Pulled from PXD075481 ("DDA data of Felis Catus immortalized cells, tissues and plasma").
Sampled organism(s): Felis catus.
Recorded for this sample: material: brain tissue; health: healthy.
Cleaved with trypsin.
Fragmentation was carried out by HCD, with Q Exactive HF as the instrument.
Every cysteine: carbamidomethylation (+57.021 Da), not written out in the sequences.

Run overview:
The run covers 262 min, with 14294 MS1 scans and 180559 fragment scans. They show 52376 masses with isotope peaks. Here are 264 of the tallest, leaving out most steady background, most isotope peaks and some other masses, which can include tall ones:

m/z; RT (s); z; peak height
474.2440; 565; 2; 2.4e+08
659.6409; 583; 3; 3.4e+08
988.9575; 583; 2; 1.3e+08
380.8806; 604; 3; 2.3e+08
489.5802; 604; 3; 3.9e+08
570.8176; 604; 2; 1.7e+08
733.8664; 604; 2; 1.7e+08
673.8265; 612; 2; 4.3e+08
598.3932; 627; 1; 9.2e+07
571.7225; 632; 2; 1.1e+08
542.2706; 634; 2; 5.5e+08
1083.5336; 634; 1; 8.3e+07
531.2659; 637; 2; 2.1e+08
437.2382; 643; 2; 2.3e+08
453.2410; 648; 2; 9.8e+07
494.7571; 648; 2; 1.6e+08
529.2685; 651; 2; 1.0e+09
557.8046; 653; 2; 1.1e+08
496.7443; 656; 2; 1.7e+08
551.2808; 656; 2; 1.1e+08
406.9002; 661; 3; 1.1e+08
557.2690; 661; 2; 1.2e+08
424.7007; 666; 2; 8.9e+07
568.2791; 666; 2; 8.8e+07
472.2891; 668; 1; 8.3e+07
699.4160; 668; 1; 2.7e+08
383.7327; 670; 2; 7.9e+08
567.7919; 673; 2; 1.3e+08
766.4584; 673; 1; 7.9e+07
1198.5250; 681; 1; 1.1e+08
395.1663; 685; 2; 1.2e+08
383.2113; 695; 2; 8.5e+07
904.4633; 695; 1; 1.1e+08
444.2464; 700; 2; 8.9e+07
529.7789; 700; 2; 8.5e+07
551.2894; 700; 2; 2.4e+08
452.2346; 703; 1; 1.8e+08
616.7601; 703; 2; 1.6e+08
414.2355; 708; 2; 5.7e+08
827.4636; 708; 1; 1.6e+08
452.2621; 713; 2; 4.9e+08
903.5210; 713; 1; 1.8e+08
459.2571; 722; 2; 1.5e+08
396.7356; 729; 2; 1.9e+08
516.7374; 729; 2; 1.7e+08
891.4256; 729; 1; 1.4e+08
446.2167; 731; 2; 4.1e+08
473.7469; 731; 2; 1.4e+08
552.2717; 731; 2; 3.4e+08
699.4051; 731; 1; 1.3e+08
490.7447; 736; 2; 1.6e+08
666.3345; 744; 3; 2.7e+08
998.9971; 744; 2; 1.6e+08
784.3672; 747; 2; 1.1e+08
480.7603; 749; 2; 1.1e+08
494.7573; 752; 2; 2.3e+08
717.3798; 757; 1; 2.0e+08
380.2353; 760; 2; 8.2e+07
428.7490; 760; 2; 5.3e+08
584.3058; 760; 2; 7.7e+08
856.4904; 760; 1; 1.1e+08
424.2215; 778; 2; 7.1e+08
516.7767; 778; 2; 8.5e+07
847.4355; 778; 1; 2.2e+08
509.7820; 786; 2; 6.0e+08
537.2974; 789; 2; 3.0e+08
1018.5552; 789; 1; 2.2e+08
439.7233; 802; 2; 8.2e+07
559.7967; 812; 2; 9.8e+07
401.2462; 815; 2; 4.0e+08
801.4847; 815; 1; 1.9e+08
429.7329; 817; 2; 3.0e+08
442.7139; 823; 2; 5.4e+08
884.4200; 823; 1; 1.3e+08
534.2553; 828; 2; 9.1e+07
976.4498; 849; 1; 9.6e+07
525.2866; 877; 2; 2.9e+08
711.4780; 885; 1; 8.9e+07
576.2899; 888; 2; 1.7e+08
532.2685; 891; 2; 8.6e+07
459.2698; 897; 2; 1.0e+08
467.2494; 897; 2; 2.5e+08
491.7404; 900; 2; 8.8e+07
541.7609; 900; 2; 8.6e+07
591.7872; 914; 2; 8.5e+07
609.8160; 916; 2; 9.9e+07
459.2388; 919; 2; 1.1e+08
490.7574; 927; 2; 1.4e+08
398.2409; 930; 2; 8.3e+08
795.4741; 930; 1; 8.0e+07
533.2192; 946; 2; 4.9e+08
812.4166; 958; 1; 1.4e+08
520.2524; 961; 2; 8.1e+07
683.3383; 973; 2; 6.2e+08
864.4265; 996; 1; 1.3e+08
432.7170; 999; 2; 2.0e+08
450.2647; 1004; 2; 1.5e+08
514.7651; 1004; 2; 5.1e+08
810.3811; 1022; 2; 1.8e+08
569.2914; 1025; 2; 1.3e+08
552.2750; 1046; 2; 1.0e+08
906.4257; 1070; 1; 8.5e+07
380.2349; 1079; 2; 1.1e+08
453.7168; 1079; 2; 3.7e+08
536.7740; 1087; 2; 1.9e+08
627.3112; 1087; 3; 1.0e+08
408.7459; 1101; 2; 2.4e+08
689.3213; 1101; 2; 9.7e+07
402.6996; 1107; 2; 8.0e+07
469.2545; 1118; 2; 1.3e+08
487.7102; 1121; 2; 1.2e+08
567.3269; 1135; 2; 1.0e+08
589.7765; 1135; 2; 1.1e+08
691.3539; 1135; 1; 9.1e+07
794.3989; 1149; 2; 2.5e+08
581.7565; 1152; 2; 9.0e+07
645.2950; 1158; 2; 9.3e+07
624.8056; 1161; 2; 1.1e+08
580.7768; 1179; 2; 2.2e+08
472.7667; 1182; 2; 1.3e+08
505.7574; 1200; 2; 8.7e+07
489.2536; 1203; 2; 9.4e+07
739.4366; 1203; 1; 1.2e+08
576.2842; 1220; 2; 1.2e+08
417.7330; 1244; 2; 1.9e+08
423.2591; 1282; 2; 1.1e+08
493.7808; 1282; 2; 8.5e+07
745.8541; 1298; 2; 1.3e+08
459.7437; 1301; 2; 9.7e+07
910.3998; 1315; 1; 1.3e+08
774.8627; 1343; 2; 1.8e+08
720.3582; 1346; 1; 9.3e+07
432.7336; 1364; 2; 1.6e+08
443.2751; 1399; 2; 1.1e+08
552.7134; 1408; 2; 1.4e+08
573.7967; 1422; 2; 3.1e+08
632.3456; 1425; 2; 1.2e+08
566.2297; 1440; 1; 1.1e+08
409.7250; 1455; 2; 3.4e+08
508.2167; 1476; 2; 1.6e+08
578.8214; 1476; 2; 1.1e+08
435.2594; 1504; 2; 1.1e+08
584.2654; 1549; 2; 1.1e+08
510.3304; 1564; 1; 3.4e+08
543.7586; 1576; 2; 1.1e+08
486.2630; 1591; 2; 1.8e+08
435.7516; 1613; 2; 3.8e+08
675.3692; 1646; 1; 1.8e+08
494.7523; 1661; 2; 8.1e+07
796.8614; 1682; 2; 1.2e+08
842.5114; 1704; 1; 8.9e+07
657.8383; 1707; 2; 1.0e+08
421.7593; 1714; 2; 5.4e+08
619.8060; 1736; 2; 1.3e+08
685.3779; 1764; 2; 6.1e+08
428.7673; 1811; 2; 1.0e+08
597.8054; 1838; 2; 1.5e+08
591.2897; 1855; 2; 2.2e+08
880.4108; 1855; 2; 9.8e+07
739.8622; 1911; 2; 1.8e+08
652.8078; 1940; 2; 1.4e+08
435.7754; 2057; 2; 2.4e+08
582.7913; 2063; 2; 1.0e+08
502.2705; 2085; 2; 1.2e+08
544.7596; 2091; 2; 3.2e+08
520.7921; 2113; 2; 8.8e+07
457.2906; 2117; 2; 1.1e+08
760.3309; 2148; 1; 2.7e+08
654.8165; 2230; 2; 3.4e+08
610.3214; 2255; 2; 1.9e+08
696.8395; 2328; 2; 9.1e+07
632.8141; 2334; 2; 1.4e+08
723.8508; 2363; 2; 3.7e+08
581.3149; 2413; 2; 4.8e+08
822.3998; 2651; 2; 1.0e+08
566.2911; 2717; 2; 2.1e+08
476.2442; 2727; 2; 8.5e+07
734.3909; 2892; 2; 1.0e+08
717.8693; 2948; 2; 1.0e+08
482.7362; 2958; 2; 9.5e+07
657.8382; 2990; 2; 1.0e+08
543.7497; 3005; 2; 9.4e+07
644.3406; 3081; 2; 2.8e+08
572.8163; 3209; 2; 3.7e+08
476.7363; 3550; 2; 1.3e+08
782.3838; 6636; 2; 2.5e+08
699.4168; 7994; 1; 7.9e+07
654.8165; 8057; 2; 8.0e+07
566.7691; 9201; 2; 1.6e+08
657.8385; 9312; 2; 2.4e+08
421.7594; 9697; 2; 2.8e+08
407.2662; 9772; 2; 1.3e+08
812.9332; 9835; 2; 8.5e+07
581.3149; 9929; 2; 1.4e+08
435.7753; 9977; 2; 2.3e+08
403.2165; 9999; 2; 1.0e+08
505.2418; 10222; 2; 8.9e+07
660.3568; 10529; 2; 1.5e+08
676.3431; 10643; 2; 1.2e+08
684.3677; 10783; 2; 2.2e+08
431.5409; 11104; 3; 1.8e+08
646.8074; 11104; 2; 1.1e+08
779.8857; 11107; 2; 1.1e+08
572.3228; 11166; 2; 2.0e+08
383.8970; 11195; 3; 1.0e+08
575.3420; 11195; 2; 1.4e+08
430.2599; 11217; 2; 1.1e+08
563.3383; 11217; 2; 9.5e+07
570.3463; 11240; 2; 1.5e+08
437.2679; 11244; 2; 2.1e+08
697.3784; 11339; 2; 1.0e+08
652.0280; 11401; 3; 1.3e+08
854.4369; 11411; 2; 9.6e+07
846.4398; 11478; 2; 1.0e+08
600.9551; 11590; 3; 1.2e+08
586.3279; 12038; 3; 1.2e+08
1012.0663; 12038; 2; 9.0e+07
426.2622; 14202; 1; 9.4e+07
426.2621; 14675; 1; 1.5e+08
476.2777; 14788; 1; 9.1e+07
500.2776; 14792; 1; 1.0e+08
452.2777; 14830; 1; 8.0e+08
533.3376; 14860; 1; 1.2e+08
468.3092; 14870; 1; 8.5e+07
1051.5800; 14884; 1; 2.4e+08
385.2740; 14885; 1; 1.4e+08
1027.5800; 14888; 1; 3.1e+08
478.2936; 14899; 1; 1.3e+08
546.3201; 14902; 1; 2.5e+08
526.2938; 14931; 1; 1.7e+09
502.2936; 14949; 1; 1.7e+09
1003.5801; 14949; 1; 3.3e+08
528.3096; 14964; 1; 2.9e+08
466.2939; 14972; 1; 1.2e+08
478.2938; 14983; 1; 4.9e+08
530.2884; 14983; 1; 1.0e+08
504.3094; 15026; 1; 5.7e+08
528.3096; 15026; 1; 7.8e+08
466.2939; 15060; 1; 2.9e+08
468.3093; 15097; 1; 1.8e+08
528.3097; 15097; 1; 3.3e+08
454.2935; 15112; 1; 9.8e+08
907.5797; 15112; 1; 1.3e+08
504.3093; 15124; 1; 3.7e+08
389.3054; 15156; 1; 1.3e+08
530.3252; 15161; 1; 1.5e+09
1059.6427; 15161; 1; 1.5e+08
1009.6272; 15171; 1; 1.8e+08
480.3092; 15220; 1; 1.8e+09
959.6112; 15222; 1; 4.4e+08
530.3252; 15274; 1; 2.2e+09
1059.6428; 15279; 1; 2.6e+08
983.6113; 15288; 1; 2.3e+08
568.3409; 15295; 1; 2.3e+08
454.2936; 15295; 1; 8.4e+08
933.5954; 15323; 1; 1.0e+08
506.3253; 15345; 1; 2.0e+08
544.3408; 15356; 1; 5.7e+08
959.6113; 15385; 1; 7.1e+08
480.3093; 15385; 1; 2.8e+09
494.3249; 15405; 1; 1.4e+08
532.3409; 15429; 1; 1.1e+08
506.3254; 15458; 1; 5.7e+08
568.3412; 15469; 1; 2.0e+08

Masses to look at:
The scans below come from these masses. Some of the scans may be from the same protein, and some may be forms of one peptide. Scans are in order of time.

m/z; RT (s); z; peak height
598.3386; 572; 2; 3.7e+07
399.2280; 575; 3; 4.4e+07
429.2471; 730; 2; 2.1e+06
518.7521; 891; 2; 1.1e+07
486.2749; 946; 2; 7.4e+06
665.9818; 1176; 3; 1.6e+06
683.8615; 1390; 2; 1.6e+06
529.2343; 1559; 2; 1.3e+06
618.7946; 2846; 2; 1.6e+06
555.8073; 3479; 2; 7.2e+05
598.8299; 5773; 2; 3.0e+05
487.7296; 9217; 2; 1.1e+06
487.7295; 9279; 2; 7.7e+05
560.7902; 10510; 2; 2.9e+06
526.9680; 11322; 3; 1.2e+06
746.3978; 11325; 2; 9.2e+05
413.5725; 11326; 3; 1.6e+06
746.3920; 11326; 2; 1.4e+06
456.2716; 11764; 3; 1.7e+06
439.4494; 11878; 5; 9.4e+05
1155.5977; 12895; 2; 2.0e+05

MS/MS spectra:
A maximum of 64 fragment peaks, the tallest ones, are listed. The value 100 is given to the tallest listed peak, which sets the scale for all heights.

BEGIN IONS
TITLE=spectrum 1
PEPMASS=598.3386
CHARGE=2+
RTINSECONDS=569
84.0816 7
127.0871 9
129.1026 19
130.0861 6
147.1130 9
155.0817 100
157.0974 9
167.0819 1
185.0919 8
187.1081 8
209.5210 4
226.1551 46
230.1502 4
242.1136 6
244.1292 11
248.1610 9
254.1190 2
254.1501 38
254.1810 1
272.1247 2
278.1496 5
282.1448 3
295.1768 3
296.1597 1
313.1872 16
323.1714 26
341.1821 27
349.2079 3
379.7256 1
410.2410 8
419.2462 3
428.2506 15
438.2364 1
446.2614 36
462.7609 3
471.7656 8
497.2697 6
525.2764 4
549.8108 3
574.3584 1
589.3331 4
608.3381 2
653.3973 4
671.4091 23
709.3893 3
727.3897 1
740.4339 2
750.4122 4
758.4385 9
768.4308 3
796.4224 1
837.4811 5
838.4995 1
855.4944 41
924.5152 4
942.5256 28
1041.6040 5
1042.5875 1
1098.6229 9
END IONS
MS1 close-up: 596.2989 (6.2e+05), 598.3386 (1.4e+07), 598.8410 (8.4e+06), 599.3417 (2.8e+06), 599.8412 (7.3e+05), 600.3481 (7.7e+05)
Best hit: PGVSPSPKPTTK
Posterior probability: 99%
Labelled peaks:
84.08	imm. K-NH3
127.09	a2
129.10	y1-H2O
130.09	y1-NH3
147.11	y1
155.08	b2
157.10	internal GV
167.08	internal SP-H2O
185.09	internal SP
187.11	internal VS
226.16	a3
230.15	y2-H2O
244.13	internal GVS
248.16	y2
254.15	b3
272.12	internal SPS
282.14	internal PSP
313.19	a4
323.17	b4-H2O
341.18	b4
349.21	y3
379.73	y7++
410.24	a5
419.25	y8-H2O++
428.25	y8++
438.24	b5
446.26	y4
462.76	y9-H2O++
471.77	y9++
549.81	y11++
574.36	y5
589.33	parent-H2O++
608.34	internal PSPKPT
653.40	y6-H2O
671.41	y6
740.43	y7-H2O
750.41	b8
758.44	y7
837.48	y8-H2O
855.49	y8
924.52	y9-H2O
942.53	y9
1041.60	y10
1098.62	y11

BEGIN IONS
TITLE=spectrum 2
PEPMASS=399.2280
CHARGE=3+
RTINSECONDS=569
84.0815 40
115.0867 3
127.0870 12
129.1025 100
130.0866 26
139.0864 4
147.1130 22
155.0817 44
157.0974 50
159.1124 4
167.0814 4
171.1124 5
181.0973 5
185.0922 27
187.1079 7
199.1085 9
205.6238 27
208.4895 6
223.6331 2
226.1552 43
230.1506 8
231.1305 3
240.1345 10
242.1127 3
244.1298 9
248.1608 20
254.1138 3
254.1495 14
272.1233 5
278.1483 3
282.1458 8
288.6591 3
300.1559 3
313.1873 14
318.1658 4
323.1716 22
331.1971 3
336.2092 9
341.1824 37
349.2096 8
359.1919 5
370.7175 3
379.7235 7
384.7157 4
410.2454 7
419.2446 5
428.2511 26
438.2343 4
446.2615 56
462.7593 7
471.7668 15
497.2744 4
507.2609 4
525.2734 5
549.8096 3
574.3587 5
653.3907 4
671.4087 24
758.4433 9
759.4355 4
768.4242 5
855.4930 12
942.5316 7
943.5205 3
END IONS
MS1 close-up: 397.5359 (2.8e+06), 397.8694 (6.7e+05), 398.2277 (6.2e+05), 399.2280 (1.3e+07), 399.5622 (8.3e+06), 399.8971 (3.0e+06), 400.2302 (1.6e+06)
The same neutral mass as scan 1, in a different charge state and at about the same time. Recurring here: scan 1's y6, y7, y7++, y8, y8++, y9, y9++ and y11++.
Best hit: PGVSPSPKPTTK
Posterior probability: 99%
Labelled peaks:
84.08	imm. K-NH3
127.09	a2
129.10	y1-H2O
130.09	y1-NH3
147.11	y1
155.08	b2
157.10	internal GV
159.11	internal VS-CO
167.08	internal SP-H2O
171.11	internal PT-CO
181.10	internal PT-H2O
185.09	internal SP
187.11	internal VS
199.11	internal PT
223.63	y4++
226.16	a3
230.15	y2-H2O
231.13	y2-NH3
244.13	internal GVS
248.16	y2
254.11	internal SPS-H2O
254.15	b3
272.12	internal SPS
282.15	internal PSP
300.16	internal PTT
313.19	a4
323.17	b4-H2O
331.20	y3-H2O
336.21	y6++
341.18	b4
349.21	y3
370.72	y7-H2O++
379.72	y7++
419.24	y8-H2O++
428.25	y8++
438.23	b5
446.26	y4
462.76	y9-H2O++
471.77	y9++
497.27	a6
507.26	b6-H2O
525.27	b6
549.81	y11++
574.36	y5
653.39	y6-H2O
671.41	y6
758.44	y7
855.49	y8
942.53	y9

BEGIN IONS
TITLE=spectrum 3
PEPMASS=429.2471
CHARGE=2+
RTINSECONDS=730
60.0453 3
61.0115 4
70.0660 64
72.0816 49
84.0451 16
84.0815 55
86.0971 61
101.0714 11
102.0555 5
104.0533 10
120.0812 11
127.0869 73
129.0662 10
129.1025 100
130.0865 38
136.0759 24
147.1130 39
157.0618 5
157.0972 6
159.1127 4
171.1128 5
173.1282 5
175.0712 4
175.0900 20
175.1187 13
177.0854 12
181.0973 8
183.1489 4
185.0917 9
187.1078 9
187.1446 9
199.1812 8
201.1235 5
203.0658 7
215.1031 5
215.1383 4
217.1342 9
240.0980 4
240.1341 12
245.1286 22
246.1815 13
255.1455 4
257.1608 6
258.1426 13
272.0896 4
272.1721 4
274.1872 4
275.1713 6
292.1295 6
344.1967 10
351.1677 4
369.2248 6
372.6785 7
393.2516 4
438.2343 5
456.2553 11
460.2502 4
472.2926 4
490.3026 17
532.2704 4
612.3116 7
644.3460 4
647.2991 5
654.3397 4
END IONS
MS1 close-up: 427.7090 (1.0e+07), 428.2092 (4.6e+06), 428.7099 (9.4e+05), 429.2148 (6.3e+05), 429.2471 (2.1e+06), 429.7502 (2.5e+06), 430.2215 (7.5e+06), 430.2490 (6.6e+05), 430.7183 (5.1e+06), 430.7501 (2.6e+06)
Best hit: [Gln->pyro-Glu]-QQKPFVK
Posterior probability: 99%
Labelled peaks:
70.07	imm. P
72.08	imm. V
84.05	a1
84.08	imm. K-NH3
101.07	imm. Q
120.08	imm. F
129.10	y1-H2O
130.09	y1-NH3
147.11	y1
240.10	b2
246.18	y2
344.20	internal PFV
351.17	b3-NH3
393.25	y3
472.29	y4-H2O
490.30	y4
612.31	b5

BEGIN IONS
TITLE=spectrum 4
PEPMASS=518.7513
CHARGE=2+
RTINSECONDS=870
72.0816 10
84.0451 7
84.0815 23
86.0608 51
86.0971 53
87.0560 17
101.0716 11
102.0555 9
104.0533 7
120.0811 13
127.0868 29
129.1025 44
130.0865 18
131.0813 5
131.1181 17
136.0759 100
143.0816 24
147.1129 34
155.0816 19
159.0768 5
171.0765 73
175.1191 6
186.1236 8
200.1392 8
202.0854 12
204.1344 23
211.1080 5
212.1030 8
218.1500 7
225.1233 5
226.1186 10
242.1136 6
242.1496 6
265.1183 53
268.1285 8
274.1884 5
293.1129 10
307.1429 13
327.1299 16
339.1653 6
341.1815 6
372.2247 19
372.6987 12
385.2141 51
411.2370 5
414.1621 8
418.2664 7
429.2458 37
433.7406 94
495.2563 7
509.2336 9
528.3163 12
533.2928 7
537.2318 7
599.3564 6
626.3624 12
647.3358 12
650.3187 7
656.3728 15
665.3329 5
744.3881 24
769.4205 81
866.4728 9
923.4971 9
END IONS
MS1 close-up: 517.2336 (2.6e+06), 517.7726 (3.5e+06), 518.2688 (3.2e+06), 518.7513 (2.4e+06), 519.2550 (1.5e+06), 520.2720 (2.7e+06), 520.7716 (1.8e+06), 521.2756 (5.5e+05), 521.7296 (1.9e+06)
Best hit: YEPNDSLAK
Posterior probability: 99%
Labelled peaks:
84.05	imm. E-H2O
84.08	imm. K-NH3
86.10	imm. L/I
87.06	imm. N
102.06	imm. E
129.10	y1-H2O
130.09	y1-NH3
136.08	imm. Y
147.11	y1
200.14	y2-H2O
218.15	y2
265.12	a2
293.11	b2
327.13	internal PND
372.70	y7++
414.16	internal PNDS
418.27	y4
533.29	y5
647.34	y6
744.39	y7

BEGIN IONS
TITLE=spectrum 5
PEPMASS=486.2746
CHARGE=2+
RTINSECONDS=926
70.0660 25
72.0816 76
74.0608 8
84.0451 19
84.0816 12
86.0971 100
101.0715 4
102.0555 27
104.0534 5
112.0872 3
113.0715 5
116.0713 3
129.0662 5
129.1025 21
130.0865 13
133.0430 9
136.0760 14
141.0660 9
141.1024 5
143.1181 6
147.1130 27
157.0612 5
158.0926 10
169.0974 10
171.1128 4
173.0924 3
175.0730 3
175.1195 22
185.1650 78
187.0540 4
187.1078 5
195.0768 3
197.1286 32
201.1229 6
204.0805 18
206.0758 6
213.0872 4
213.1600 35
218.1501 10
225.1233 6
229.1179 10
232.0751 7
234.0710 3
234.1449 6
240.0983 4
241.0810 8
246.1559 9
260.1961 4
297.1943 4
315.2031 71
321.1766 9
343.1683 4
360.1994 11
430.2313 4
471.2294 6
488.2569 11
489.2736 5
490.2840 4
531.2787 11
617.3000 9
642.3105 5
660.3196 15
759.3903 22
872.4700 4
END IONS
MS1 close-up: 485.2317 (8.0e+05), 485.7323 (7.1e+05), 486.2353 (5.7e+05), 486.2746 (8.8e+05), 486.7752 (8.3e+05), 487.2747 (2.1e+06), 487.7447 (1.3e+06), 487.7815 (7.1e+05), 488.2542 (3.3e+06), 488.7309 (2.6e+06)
Best hit: VLVETDPAK
Posterior probability: 99%
Labelled peaks:
70.07	imm. P
72.08	imm. V
74.06	imm. T
84.05	imm. E-H2O
84.08	imm. K-NH3
86.10	imm. L/I
102.06	imm. E
129.10	y1-H2O
130.09	y1-NH3
141.10	internal PA-CO
147.11	y1
169.10	internal PA
185.17	a2
201.12	y2-NH3
213.09	internal DP
213.16	b2
218.15	y2
229.12	internal VE
297.19	y3-H2O
315.20	y3
430.23	y4
531.28	y5
642.31	y6-H2O
660.32	y6
759.39	y7
872.47	y8

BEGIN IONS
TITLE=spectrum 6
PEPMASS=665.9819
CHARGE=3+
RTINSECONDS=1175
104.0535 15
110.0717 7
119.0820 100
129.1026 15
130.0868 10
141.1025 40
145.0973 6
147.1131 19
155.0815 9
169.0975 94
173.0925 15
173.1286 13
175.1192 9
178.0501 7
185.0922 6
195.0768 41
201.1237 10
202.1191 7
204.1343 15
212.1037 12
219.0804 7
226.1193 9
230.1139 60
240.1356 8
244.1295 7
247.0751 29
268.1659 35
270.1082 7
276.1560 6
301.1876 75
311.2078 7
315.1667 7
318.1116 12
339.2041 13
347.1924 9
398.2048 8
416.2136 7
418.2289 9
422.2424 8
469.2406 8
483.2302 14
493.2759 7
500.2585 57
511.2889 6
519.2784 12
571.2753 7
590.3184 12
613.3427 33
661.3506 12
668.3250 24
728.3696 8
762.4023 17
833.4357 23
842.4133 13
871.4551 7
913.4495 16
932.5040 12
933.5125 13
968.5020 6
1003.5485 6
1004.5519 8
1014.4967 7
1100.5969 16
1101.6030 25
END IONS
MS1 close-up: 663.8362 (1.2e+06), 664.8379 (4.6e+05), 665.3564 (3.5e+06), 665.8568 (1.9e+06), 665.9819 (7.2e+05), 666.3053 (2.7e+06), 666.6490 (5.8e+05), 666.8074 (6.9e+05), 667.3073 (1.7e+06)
Best hit: ISEDSNHSSAPPSLASDPGK
Posterior probability: 90%
Labelled peaks:
110.07	imm. H
129.10	y1-H2O
130.09	y1-NH3
147.11	y1
173.13	a2
201.12	b2
204.13	y2
301.19	y3
398.20	y4-H2O
416.21	y4
871.46	y9
968.50	y10
Another precursor seems to contribute: TQPAVATAATAAEK/2 at m/z 665.35, with b2 230.11, y2 276.16, y3 347.19, y4 418.23, y5 519.28, y6 590.32, y7 661.35, y8 762.40, y9 833.44, y10 932.50, y11 1003.55, y12 1100.60

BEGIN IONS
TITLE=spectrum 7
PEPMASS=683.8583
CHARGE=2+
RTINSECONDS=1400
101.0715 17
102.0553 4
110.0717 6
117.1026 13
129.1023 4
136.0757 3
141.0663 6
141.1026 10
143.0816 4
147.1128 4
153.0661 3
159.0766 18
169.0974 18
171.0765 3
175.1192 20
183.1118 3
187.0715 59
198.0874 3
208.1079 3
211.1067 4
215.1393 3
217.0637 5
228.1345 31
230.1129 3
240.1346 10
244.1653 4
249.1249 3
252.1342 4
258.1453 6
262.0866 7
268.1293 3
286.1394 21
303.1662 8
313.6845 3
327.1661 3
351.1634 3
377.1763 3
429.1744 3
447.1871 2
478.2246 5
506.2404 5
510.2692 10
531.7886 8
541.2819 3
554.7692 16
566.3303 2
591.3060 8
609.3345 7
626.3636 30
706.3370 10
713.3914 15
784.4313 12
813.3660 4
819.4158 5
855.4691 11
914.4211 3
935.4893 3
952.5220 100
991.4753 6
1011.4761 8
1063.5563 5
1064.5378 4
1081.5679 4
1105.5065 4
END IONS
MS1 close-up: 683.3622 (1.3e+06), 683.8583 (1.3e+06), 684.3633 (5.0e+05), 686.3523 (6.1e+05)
Best hit: unidentified

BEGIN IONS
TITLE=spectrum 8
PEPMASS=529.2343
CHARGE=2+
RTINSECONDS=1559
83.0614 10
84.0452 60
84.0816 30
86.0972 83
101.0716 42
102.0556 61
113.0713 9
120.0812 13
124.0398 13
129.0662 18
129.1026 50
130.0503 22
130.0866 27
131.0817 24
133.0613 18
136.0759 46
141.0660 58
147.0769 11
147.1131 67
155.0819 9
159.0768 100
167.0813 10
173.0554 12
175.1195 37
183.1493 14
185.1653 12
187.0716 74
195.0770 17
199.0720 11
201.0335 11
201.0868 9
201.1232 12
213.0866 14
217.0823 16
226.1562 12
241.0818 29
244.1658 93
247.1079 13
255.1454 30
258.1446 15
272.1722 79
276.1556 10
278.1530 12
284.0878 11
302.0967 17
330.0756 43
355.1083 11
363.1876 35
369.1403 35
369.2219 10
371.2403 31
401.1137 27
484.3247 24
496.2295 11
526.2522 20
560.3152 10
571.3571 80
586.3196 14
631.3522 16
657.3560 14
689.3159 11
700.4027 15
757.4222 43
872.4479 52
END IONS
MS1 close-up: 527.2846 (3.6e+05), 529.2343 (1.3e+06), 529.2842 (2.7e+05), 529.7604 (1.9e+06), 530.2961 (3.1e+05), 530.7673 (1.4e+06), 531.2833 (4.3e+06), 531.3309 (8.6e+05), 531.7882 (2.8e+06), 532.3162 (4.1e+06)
Best hit: [Gln->pyro-Glu]-QEQYYSEK
Posterior probability: 99%
Labelled peaks:
84.05	a1
84.08	imm. K-NH3
101.07	imm. Q
102.06	imm. E
129.10	y1-H2O
130.09	y1-NH3
136.08	imm. Y
147.11	y1
213.09	a2
241.08	b2
258.14	y2-H2O
276.16	y2
363.19	y3
369.14	b3
526.25	y4
689.32	y5
Another precursor seems to contribute: GEDGESLVPR/2 at m/z 529.76, with y1 175.12, b2 187.07, y2 272.17, b3 302.10, y3 371.24, y4 484.32, y5 571.36, y6 700.40, y7 757.42, y8 872.45

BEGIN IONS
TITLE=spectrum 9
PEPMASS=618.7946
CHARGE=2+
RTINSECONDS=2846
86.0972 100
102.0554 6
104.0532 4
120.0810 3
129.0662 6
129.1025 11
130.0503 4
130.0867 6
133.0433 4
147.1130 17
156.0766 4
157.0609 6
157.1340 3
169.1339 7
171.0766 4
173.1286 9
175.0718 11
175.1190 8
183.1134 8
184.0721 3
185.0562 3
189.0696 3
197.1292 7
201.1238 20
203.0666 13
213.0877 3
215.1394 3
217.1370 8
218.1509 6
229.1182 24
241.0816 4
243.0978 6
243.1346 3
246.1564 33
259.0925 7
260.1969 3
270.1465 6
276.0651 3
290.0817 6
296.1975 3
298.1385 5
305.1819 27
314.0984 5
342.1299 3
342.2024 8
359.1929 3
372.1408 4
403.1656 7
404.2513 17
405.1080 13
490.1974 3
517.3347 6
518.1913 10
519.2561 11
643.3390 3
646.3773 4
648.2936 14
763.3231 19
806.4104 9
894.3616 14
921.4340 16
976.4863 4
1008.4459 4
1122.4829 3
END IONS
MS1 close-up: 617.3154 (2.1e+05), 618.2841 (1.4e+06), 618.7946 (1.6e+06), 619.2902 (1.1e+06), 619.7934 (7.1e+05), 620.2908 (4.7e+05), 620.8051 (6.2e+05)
Best hit: N[Deamidated]SLDCEIVSAK
Posterior probability: 98%
Labelled peaks:
86.10	imm. L/I
102.06	imm. E
129.10	y1-H2O
130.09	y1-NH3
133.04	imm. C(cam)
147.11	y1
175.07	a2
185.06	b2-H2O
201.12	y2-NH3
203.07	b2
215.14	internal EI-CO
218.15	y2
229.12	internal LD
243.13	internal EI
276.07	internal DC
290.08	internal CE
298.14	b3-H2O
305.18	y3
342.20	internal EIV
403.17	internal CEI
404.25	y4
405.11	internal DCE
517.33	y5
518.19	internal LDCE
646.38	y6
806.41	y7
921.43	y8

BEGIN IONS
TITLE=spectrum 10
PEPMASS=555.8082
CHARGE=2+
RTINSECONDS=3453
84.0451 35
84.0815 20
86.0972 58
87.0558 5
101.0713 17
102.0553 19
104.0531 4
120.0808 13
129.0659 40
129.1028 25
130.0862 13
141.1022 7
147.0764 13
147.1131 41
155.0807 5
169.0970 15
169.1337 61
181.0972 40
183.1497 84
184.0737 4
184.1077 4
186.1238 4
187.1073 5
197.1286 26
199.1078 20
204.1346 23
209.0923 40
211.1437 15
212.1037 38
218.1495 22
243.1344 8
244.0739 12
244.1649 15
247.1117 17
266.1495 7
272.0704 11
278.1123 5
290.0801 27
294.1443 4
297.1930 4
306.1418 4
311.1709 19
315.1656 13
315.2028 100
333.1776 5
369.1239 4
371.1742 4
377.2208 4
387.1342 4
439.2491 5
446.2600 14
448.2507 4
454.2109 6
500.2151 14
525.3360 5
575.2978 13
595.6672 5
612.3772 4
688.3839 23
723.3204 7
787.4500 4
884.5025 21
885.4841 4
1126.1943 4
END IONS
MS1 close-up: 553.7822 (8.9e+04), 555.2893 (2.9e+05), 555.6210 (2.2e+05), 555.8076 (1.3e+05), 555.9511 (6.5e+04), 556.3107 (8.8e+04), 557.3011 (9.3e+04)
Best hit: EPPVLELEGK
Posterior probability: 99%
Labelled peaks:
84.05	imm. E-H2O
84.08	imm. K-NH3
86.10	imm. L/I
102.06	a1
129.10	y1-H2O
130.09	y1-NH3
147.11	y1
186.12	y2-H2O
187.11	y2-NH3
199.11	a2
204.13	y2
209.09	b2-H2O
306.14	b3-H2O
315.17	y3-H2O
333.18	y3
446.26	y4
575.30	y5
688.38	y6
787.45	y7
884.50	y8

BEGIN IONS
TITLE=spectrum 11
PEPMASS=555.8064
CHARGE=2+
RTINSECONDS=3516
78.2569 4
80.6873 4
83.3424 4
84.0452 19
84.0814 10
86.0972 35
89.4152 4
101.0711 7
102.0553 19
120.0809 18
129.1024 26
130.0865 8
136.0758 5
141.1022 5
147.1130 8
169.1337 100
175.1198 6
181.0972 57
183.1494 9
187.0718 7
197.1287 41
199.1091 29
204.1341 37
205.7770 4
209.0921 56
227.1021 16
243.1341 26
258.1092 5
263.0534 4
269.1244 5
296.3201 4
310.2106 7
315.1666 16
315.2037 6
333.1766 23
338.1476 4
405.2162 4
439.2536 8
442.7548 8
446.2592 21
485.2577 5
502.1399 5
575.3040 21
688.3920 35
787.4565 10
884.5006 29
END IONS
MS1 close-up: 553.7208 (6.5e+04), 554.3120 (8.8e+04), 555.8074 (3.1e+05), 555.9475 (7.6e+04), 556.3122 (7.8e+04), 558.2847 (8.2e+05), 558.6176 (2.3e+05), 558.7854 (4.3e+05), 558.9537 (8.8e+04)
The same precursor as scan 10. The peaks in common include scan 10's y1, y2, y3, y4, y5, y6, y7 and y8.
Best hit: EPPVLELEGK
Posterior probability: 99%
Labelled peaks:
84.05	imm. E-H2O
84.08	imm. K-NH3
86.10	imm. L/I
102.06	a1
129.10	y1-H2O
130.09	y1-NH3
147.11	y1
169.13	internal PV-CO
187.07	internal EG
197.13	internal PV
199.11	a2
204.13	y2
209.09	b2-H2O
227.10	b2
243.13	internal LE
310.21	internal PVL
315.17	y3-H2O
333.18	y3
405.22	b4-H2O
439.25	internal PVLE
442.75	y8++
446.26	y4
485.26	internal LELE
575.30	y5
688.39	y6
787.46	y7
884.50	y8

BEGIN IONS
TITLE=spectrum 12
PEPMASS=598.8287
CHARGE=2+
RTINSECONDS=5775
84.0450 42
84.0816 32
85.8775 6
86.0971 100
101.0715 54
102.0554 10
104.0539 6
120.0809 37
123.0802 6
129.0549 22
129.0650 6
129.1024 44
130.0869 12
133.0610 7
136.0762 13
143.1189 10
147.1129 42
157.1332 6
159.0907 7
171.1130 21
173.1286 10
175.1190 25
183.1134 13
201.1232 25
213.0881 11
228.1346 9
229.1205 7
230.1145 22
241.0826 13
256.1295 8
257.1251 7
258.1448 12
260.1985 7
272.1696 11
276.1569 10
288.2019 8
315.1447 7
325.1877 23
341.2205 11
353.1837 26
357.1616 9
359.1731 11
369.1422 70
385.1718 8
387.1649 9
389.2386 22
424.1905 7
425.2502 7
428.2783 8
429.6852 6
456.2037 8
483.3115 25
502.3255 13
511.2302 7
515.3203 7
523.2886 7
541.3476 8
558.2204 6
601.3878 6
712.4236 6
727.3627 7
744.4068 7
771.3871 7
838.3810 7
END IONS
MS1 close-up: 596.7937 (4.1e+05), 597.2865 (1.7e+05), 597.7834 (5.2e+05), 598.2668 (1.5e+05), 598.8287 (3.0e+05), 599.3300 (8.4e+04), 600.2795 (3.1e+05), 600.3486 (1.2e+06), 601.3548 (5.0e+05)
Best hit: [Gln->pyro-Glu]-QEQVQVLIEK
Posterior probability: 95%
Labelled peaks:
84.05	a1
84.08	imm. K-NH3
86.10	imm. L/I
101.07	imm. Q
102.06	imm. E
129.10	y1-H2O
130.09	y1-NH3
147.11	y1
213.09	a2
241.08	b2
258.14	y2-H2O
276.16	y2
341.22	internal QVL
369.14	b3
389.24	y3
502.33	y4
601.39	y5
712.42	y6-NH3

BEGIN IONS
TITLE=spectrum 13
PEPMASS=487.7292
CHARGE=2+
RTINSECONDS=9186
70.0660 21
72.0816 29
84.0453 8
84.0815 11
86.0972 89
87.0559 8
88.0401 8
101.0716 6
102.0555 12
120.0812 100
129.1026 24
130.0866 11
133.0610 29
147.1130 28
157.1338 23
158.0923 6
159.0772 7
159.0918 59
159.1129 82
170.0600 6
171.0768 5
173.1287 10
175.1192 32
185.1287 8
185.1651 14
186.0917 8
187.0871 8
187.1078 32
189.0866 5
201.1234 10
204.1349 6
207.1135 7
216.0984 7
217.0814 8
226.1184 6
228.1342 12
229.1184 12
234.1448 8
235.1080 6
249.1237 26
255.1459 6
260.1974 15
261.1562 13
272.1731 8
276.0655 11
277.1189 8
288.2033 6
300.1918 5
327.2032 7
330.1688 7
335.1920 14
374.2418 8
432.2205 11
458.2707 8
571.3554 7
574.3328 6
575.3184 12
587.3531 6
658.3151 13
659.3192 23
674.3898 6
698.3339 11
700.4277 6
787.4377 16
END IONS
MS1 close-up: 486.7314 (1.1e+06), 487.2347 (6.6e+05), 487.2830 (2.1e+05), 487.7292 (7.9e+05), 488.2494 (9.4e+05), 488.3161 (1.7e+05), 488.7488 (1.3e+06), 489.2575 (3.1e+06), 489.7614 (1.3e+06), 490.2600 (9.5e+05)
Best hit: FESFETSK
Posterior probability: 98%
Labelled peaks:
84.05	imm. E-H2O
84.08	imm. K-NH3
102.06	imm. E
120.08	imm. F
129.10	y1-H2O
130.09	y1-NH3
147.11	y1
234.14	y2
249.12	a2
277.12	b2
335.19	y3
698.33	y6

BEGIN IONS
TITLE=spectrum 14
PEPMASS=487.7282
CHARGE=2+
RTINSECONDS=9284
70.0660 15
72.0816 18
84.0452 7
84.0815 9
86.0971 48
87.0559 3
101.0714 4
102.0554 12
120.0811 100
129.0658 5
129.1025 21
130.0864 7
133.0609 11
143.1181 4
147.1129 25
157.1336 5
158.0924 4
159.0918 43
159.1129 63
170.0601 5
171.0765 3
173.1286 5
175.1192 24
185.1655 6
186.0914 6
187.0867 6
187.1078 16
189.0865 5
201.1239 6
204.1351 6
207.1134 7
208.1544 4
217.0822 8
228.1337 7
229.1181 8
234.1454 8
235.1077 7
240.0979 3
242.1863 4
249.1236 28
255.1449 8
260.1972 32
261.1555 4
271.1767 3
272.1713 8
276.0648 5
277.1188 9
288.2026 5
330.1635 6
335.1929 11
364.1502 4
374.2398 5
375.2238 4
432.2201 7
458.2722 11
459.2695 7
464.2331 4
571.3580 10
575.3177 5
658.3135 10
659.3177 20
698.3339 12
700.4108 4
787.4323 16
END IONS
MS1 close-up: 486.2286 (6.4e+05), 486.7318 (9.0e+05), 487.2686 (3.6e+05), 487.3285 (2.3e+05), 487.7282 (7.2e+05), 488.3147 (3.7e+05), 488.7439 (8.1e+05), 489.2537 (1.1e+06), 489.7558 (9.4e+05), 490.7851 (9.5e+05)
The same precursor as scan 13, but 2 min later. The peaks in common include that scan's b2, y1, y2, y3 and y6.
Best hit: FESFETSK
Posterior probability: 99%
Labelled peaks:
84.05	imm. E-H2O
84.08	imm. K-NH3
102.06	imm. E
120.08	imm. F
129.10	y1-H2O
130.09	y1-NH3
147.11	y1
234.15	y2
249.12	a2
277.12	b2
335.19	y3
364.15	b3
464.23	y4
698.33	y6

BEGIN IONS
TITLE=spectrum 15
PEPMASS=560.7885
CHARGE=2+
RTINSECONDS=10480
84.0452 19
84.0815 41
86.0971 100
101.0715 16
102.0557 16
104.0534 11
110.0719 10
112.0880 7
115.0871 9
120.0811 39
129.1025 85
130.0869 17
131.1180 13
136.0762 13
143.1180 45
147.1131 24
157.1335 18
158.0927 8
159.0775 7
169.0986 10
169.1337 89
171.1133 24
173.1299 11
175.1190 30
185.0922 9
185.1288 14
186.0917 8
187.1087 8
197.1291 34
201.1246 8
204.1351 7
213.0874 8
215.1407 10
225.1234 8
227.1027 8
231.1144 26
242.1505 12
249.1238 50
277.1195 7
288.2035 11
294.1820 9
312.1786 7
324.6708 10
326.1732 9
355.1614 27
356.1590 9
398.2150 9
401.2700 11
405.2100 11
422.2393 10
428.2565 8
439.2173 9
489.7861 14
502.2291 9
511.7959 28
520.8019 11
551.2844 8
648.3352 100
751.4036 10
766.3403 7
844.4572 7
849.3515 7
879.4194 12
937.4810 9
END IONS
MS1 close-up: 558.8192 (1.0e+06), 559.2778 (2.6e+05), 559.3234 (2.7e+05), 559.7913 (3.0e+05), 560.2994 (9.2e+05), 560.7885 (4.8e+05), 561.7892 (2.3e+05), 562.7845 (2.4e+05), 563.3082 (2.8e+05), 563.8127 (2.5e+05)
Best hit: EFPVPEQFK
Posterior probability: 95%
Labelled peaks:
84.05	imm. E-H2O
84.08	imm. K-NH3
101.07	imm. Q
102.06	a1
120.08	imm. F
129.10	y1-H2O
130.09	y1-NH3
147.11	y1
249.12	a2
277.12	b2
294.18	y2
324.67	y5++
326.17	internal VPE
355.16	internal PEQ
356.16	b3-H2O
405.21	y3-NH3
422.24	y3
502.23	internal PEQF
551.28	y4
648.34	y5
844.46	y7

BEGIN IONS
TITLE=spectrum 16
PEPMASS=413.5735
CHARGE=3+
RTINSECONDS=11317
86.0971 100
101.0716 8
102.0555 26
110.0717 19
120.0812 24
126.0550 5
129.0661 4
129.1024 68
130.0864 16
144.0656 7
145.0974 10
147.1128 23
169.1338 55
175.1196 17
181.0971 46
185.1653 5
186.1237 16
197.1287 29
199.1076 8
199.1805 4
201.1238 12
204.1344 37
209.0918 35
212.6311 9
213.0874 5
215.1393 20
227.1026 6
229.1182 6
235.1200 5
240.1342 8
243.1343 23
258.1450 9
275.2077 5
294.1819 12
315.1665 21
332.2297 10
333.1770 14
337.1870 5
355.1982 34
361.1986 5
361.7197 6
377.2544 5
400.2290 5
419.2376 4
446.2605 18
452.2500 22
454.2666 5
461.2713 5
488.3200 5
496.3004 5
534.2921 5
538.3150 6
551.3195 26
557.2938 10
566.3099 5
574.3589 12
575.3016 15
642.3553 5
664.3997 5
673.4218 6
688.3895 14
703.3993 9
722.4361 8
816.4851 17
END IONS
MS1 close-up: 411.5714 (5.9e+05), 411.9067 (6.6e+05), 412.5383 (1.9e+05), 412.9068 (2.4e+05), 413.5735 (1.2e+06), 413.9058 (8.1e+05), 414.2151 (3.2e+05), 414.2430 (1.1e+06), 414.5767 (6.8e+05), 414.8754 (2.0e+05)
Relative to scan 10, this peptide measures about 128.10 Da heavier. Shared peaks include that scan's y1, y2, y3, y4, y5 and y6.
Best hit: KEPPVLELEGK
Posterior probability: 90%
Labelled peaks:
86.10	imm. L/I
102.06	imm. E
129.10	y1-H2O
130.09	y1-NH3
147.11	y1
186.12	y2-H2O
204.13	y2
240.13	b2-H2O
258.15	b2
294.18	internal PPV
315.17	y3-H2O
333.18	y3
337.19	b3-H2O
355.20	b3
446.26	y4
452.25	b4
534.29	b5-NH3
551.32	b5
557.29	y5-H2O
575.30	y5
664.40	b6
688.39	y6

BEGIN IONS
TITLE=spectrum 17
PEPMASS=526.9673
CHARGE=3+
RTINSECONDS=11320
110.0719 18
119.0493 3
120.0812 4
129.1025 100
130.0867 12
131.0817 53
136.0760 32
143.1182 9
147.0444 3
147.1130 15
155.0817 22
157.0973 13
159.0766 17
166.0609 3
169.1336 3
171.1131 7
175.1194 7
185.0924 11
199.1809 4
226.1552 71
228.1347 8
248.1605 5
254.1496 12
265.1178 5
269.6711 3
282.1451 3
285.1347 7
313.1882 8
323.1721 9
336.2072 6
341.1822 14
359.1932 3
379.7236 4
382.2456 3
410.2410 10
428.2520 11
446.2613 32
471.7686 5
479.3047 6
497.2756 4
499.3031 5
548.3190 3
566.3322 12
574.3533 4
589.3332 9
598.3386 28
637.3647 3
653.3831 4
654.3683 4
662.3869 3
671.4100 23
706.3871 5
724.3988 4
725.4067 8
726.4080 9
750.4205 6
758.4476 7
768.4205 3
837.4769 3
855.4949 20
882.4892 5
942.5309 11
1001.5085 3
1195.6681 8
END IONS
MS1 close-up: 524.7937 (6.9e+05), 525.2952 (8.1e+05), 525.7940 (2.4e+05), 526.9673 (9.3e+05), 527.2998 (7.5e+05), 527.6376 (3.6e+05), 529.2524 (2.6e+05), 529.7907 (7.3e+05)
Relative to scan 1, the neutral mass is about 383.22 Da heavier. Shared peaks include scan 1's y5, y6, y7, y7++, y8, y8++, y9 and y9++. Moved by the same mass: that scan's b3 to 637.36 (b7 here), b4 to 724.40 (b8 here).
Best hit: SAPKPGVSPSPKPTTK
Posterior probability: 99%
Labelled peaks:
129.10	y1-H2O
130.09	y1-NH3
131.08	a2
147.11	y1
159.08	b2
228.13	a3
248.16	y2
254.15	internal PGV
282.15	internal PSP
313.19	internal SPK
336.21	y6++
341.18	internal PGVS
379.72	y7++
382.25	internal KPGV
410.24	internal PSPK
428.25	y8++
446.26	y4
471.77	y9++
566.33	internal PKPGVS
574.35	y5
589.33	y12-H2O++
598.34	y12++
637.36	b7
653.38	y13-H2O++
662.39	y13++
671.41	y6
706.39	b8-H2O
724.40	b8
758.45	y7
837.48	y8-H2O
855.49	y8
942.53	y9
1195.67	y12

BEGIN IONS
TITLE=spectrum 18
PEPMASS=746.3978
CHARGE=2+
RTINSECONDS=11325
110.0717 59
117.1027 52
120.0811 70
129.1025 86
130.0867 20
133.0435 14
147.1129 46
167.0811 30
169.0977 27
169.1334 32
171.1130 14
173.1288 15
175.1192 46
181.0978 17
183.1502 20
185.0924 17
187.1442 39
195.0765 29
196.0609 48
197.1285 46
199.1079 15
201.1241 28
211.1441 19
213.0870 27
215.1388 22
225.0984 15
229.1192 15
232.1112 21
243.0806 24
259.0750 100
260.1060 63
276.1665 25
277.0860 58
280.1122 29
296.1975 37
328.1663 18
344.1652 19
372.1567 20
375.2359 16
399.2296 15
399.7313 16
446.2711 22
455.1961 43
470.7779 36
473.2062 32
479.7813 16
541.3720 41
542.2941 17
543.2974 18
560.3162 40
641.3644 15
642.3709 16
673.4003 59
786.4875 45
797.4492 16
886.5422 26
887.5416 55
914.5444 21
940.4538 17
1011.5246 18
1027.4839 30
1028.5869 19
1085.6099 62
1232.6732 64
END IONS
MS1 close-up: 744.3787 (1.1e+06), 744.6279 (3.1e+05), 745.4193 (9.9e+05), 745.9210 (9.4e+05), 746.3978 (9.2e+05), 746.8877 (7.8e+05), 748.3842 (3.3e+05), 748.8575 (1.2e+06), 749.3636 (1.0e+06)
Best hit: VCFGNQLLNAVTR
Posterior probability: 99%
Labelled peaks:
120.08	imm. F
133.04	imm. C(cam)
175.12	y1
232.11	a2
260.11	b2
276.17	y2
375.24	y3
446.27	y4
560.32	y5
673.40	y6
786.49	y7
914.54	y8
1028.59	y9
1085.61	y10
1232.67	y11

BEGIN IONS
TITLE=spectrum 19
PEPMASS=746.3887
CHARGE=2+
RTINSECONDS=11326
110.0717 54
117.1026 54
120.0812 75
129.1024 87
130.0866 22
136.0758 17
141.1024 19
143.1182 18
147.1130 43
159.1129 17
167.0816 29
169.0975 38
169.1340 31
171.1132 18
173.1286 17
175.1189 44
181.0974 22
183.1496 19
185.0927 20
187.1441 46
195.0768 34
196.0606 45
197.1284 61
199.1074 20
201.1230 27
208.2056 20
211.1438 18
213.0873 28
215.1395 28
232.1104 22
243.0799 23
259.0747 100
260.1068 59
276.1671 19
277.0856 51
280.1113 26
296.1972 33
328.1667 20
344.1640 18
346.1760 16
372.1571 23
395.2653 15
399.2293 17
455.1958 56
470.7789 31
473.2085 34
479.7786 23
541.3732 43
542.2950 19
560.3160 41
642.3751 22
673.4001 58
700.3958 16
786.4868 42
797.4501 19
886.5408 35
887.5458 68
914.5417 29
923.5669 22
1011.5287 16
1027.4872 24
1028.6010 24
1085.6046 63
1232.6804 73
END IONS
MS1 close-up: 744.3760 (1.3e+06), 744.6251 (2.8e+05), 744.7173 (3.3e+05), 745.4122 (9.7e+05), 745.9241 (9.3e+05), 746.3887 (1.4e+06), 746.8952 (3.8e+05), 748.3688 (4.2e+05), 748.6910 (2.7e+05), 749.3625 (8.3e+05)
Same precursor as scan 18 and at about the same time. The peaks in common include scan 18's y1, y2, y5, y6, y7, y8, y10 and y11.
Best hit: VCFGNQLLNAVTR
Posterior probability: 99%
Labelled peaks:
120.08	imm. F
175.12	y1
232.11	a2
260.11	b2
276.17	y2
560.32	y5
673.40	y6
786.49	y7
914.54	y8
1085.60	y10
1232.68	y11

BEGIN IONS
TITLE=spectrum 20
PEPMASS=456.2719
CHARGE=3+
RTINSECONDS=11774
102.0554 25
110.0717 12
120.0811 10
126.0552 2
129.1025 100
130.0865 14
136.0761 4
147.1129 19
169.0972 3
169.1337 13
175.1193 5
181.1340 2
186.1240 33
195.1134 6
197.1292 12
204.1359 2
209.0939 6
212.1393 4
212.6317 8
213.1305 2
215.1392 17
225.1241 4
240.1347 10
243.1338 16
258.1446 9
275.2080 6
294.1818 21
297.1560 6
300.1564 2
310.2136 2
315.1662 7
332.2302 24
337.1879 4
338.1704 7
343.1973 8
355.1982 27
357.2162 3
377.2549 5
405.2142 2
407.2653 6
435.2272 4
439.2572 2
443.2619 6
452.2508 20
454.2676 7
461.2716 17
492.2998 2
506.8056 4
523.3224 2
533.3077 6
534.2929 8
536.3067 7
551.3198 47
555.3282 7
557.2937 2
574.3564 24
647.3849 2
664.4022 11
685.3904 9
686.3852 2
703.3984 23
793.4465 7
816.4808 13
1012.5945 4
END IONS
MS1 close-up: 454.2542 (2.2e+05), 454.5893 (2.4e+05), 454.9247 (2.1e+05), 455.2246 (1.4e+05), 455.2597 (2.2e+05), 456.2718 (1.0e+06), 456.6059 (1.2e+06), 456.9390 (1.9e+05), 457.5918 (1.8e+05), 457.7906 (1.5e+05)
Relative to scan 16, this peptide measures about 128.10 Da heavier. Recurring here: that scan's b2, b3, b4, b5, b6 and y1. Moved by the same mass: scan 16's y2 to 332.23 (y3 here), y3 to 461.27 (y4 here), y4 to 574.36 (y5 here), y5 to 703.40 (y6 here), y6 to 816.48 (y7 here).
Best hit: KEPPVLELEGKK
Posterior probability: 99%
Labelled peaks:
102.06	imm. E
129.10	y1-H2O
130.09	y1-NH3
147.11	y1
169.10	b3-H2O++
169.13	internal PV-CO
186.12	internal GK
195.11	internal PP
197.13	internal PV
215.14	internal LE-CO
225.12	internal LE-H2O
240.13	b2-H2O
243.13	internal LE
258.14	b2
275.21	y2
294.18	internal PPV
297.16	internal EGK-H2O
300.16	internal LEG
310.21	internal PVL
315.17	internal EGK
332.23	y3
337.19	b3-H2O
338.17	b3-NH3
343.20	y6-H2O++
355.20	b3
407.27	internal PPVL
435.23	b4-NH3
439.26	internal PVLE
443.26	y4-H2O
452.25	b4
461.27	y4
506.81	y9++
523.32	a5
533.31	b5-H2O
534.29	b5-NH3
536.31	internal PPVLE
551.32	b5
555.33	y10++
574.36	y5
664.40	b6
685.39	y6-H2O
703.40	y6
793.45	b7
816.48	y7

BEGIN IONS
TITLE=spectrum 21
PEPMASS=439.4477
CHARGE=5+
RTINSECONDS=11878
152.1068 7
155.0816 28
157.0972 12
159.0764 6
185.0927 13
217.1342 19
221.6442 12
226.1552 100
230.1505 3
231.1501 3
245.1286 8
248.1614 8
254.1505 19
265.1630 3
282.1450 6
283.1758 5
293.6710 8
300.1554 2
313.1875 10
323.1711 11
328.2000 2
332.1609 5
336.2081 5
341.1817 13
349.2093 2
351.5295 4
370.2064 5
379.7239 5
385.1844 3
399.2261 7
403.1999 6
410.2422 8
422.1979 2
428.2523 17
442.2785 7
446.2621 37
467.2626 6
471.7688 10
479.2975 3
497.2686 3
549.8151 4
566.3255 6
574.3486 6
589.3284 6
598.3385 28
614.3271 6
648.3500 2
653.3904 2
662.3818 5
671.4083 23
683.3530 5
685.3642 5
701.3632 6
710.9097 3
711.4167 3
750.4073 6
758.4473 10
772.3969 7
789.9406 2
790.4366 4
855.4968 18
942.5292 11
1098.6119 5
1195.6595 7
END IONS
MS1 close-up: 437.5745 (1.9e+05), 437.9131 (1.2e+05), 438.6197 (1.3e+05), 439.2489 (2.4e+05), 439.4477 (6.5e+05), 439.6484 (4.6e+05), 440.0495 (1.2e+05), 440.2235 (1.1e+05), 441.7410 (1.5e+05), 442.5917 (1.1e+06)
Best hit: SGPKPFSAPKPGVSPSPKPTTK picked at isotope +1
Posterior probability: 99%
Labelled peaks:
155.08	internal GP
157.10	internal GV
159.08	internal SA
185.09	internal SP
217.13	internal PF-CO
226.16	internal PK
230.15	y2-H2O
245.13	internal PF
248.16	y2
254.15	internal PGV
282.15	internal PSP
283.18	internal GPK
300.16	internal PTT
313.19	internal SPK
332.16	internal PFS
336.21	y6++
341.18	internal PGVS
349.21	y3
370.21	b4
379.72	y7++
399.23	y12+++
403.20	internal PFSA
410.24	internal PSPK
428.25	y8++
446.26	y4
467.26	b5
471.77	y9++
479.30	internal PKPGV
549.82	y11++
566.33	internal PKPGVS
574.35	y5
589.33	y12-H2O++
598.34	y12++
614.33	b6
653.39	y6-H2O
662.38	y13++
671.41	y6
683.35	b7-H2O
701.36	b7
710.91	y14++
711.42	y14++ iso1
758.45	y7
772.40	b8
789.94	y16++
790.44	y16++ iso1
855.50	y8
942.53	y9
1098.61	y11
1195.66	y12

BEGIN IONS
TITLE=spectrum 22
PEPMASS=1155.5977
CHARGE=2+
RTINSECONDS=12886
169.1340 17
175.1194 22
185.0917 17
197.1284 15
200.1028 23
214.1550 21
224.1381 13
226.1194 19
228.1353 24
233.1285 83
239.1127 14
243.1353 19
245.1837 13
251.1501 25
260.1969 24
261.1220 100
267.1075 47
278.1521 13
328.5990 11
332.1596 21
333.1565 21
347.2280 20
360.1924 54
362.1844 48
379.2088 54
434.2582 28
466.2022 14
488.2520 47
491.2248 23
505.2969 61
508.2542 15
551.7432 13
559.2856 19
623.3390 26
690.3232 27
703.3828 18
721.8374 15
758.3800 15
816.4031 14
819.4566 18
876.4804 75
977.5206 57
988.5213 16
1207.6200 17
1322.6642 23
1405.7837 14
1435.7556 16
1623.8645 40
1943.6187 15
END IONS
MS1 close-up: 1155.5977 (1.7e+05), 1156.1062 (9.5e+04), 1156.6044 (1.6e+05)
Best hit: GAAPYVQAFDSLLTGPVAEYLK
Posterior probability: 90%
Labelled peaks:
200.10	b3
260.20	y2
332.16	internal APY
360.19	internal PYV
488.25	internal PYVQ
559.29	b6
623.34	y5
703.38	y13++
758.38	b8
819.46	y7
876.48	y8
977.52	y9
1623.86	y15

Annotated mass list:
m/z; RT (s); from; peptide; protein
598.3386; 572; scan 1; PGVSPSPKPTTK; CAP1
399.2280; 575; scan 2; PGVSPSPKPTTK; CAP1
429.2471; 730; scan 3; [Gln->pyro-Glu]-QQKPFVK; PLCB1
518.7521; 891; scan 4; YEPNDSLAK; PLCB1
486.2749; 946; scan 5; VLVETDPAK; ECI1
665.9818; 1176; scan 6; ISEDSNHSSAPPSLASDPGK; PLCB1
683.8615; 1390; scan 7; unassigned; -
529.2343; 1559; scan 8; [Gln->pyro-Glu]-QEQYYSEK; PLCB1
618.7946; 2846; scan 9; N[Deamidated]SLDCEIVSAK; CAP1
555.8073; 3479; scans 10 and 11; EPPVLELEGK; CAP1
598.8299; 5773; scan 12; [Gln->pyro-Glu]-QEQVQVLIEK; PLCB1
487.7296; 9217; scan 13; FESFETSK; PLCB1
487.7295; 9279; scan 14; FESFETSK; PLCB1
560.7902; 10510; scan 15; EFPVPEQFK; CAP1
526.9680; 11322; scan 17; SAPKPGVSPSPKPTTK; CAP1
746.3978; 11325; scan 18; VCFGNQLLNAVTR; MGLL
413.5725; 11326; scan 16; KEPPVLELEGK; -
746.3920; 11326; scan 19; VCFGNQLLNAVTR; MGLL
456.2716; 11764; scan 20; KEPPVLELEGKK; CAP1
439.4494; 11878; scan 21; SGPKPFSAPKPGVSPSPKPTTK picked at isotope +1; CAP1
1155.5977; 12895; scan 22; GAAPYVQAFDSLLTGPVAEYLK; CAP1

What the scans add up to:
- Scans 1, 2, 9, 10, 11, 15, 17, 20, 21 and 22: 8 peptides of Adenylyl cyclase-associated protein (CAP1, A0ABI8AJ08). These scans cover residues 43-64, 299-332, 427-437 and 454-462 of its 479 residues.
- Scans 3, 4, 6, 8, 12, 13 and 14: 6 peptides of 1-phosphatidylinositol 4,5-bisphosphate phosphodiesterase (PLCB1, A0ABI7X739). These scans cover residues 268-286, 552-559, 915-921, 1021-1028 and 1173-1192 of its 1216 residues.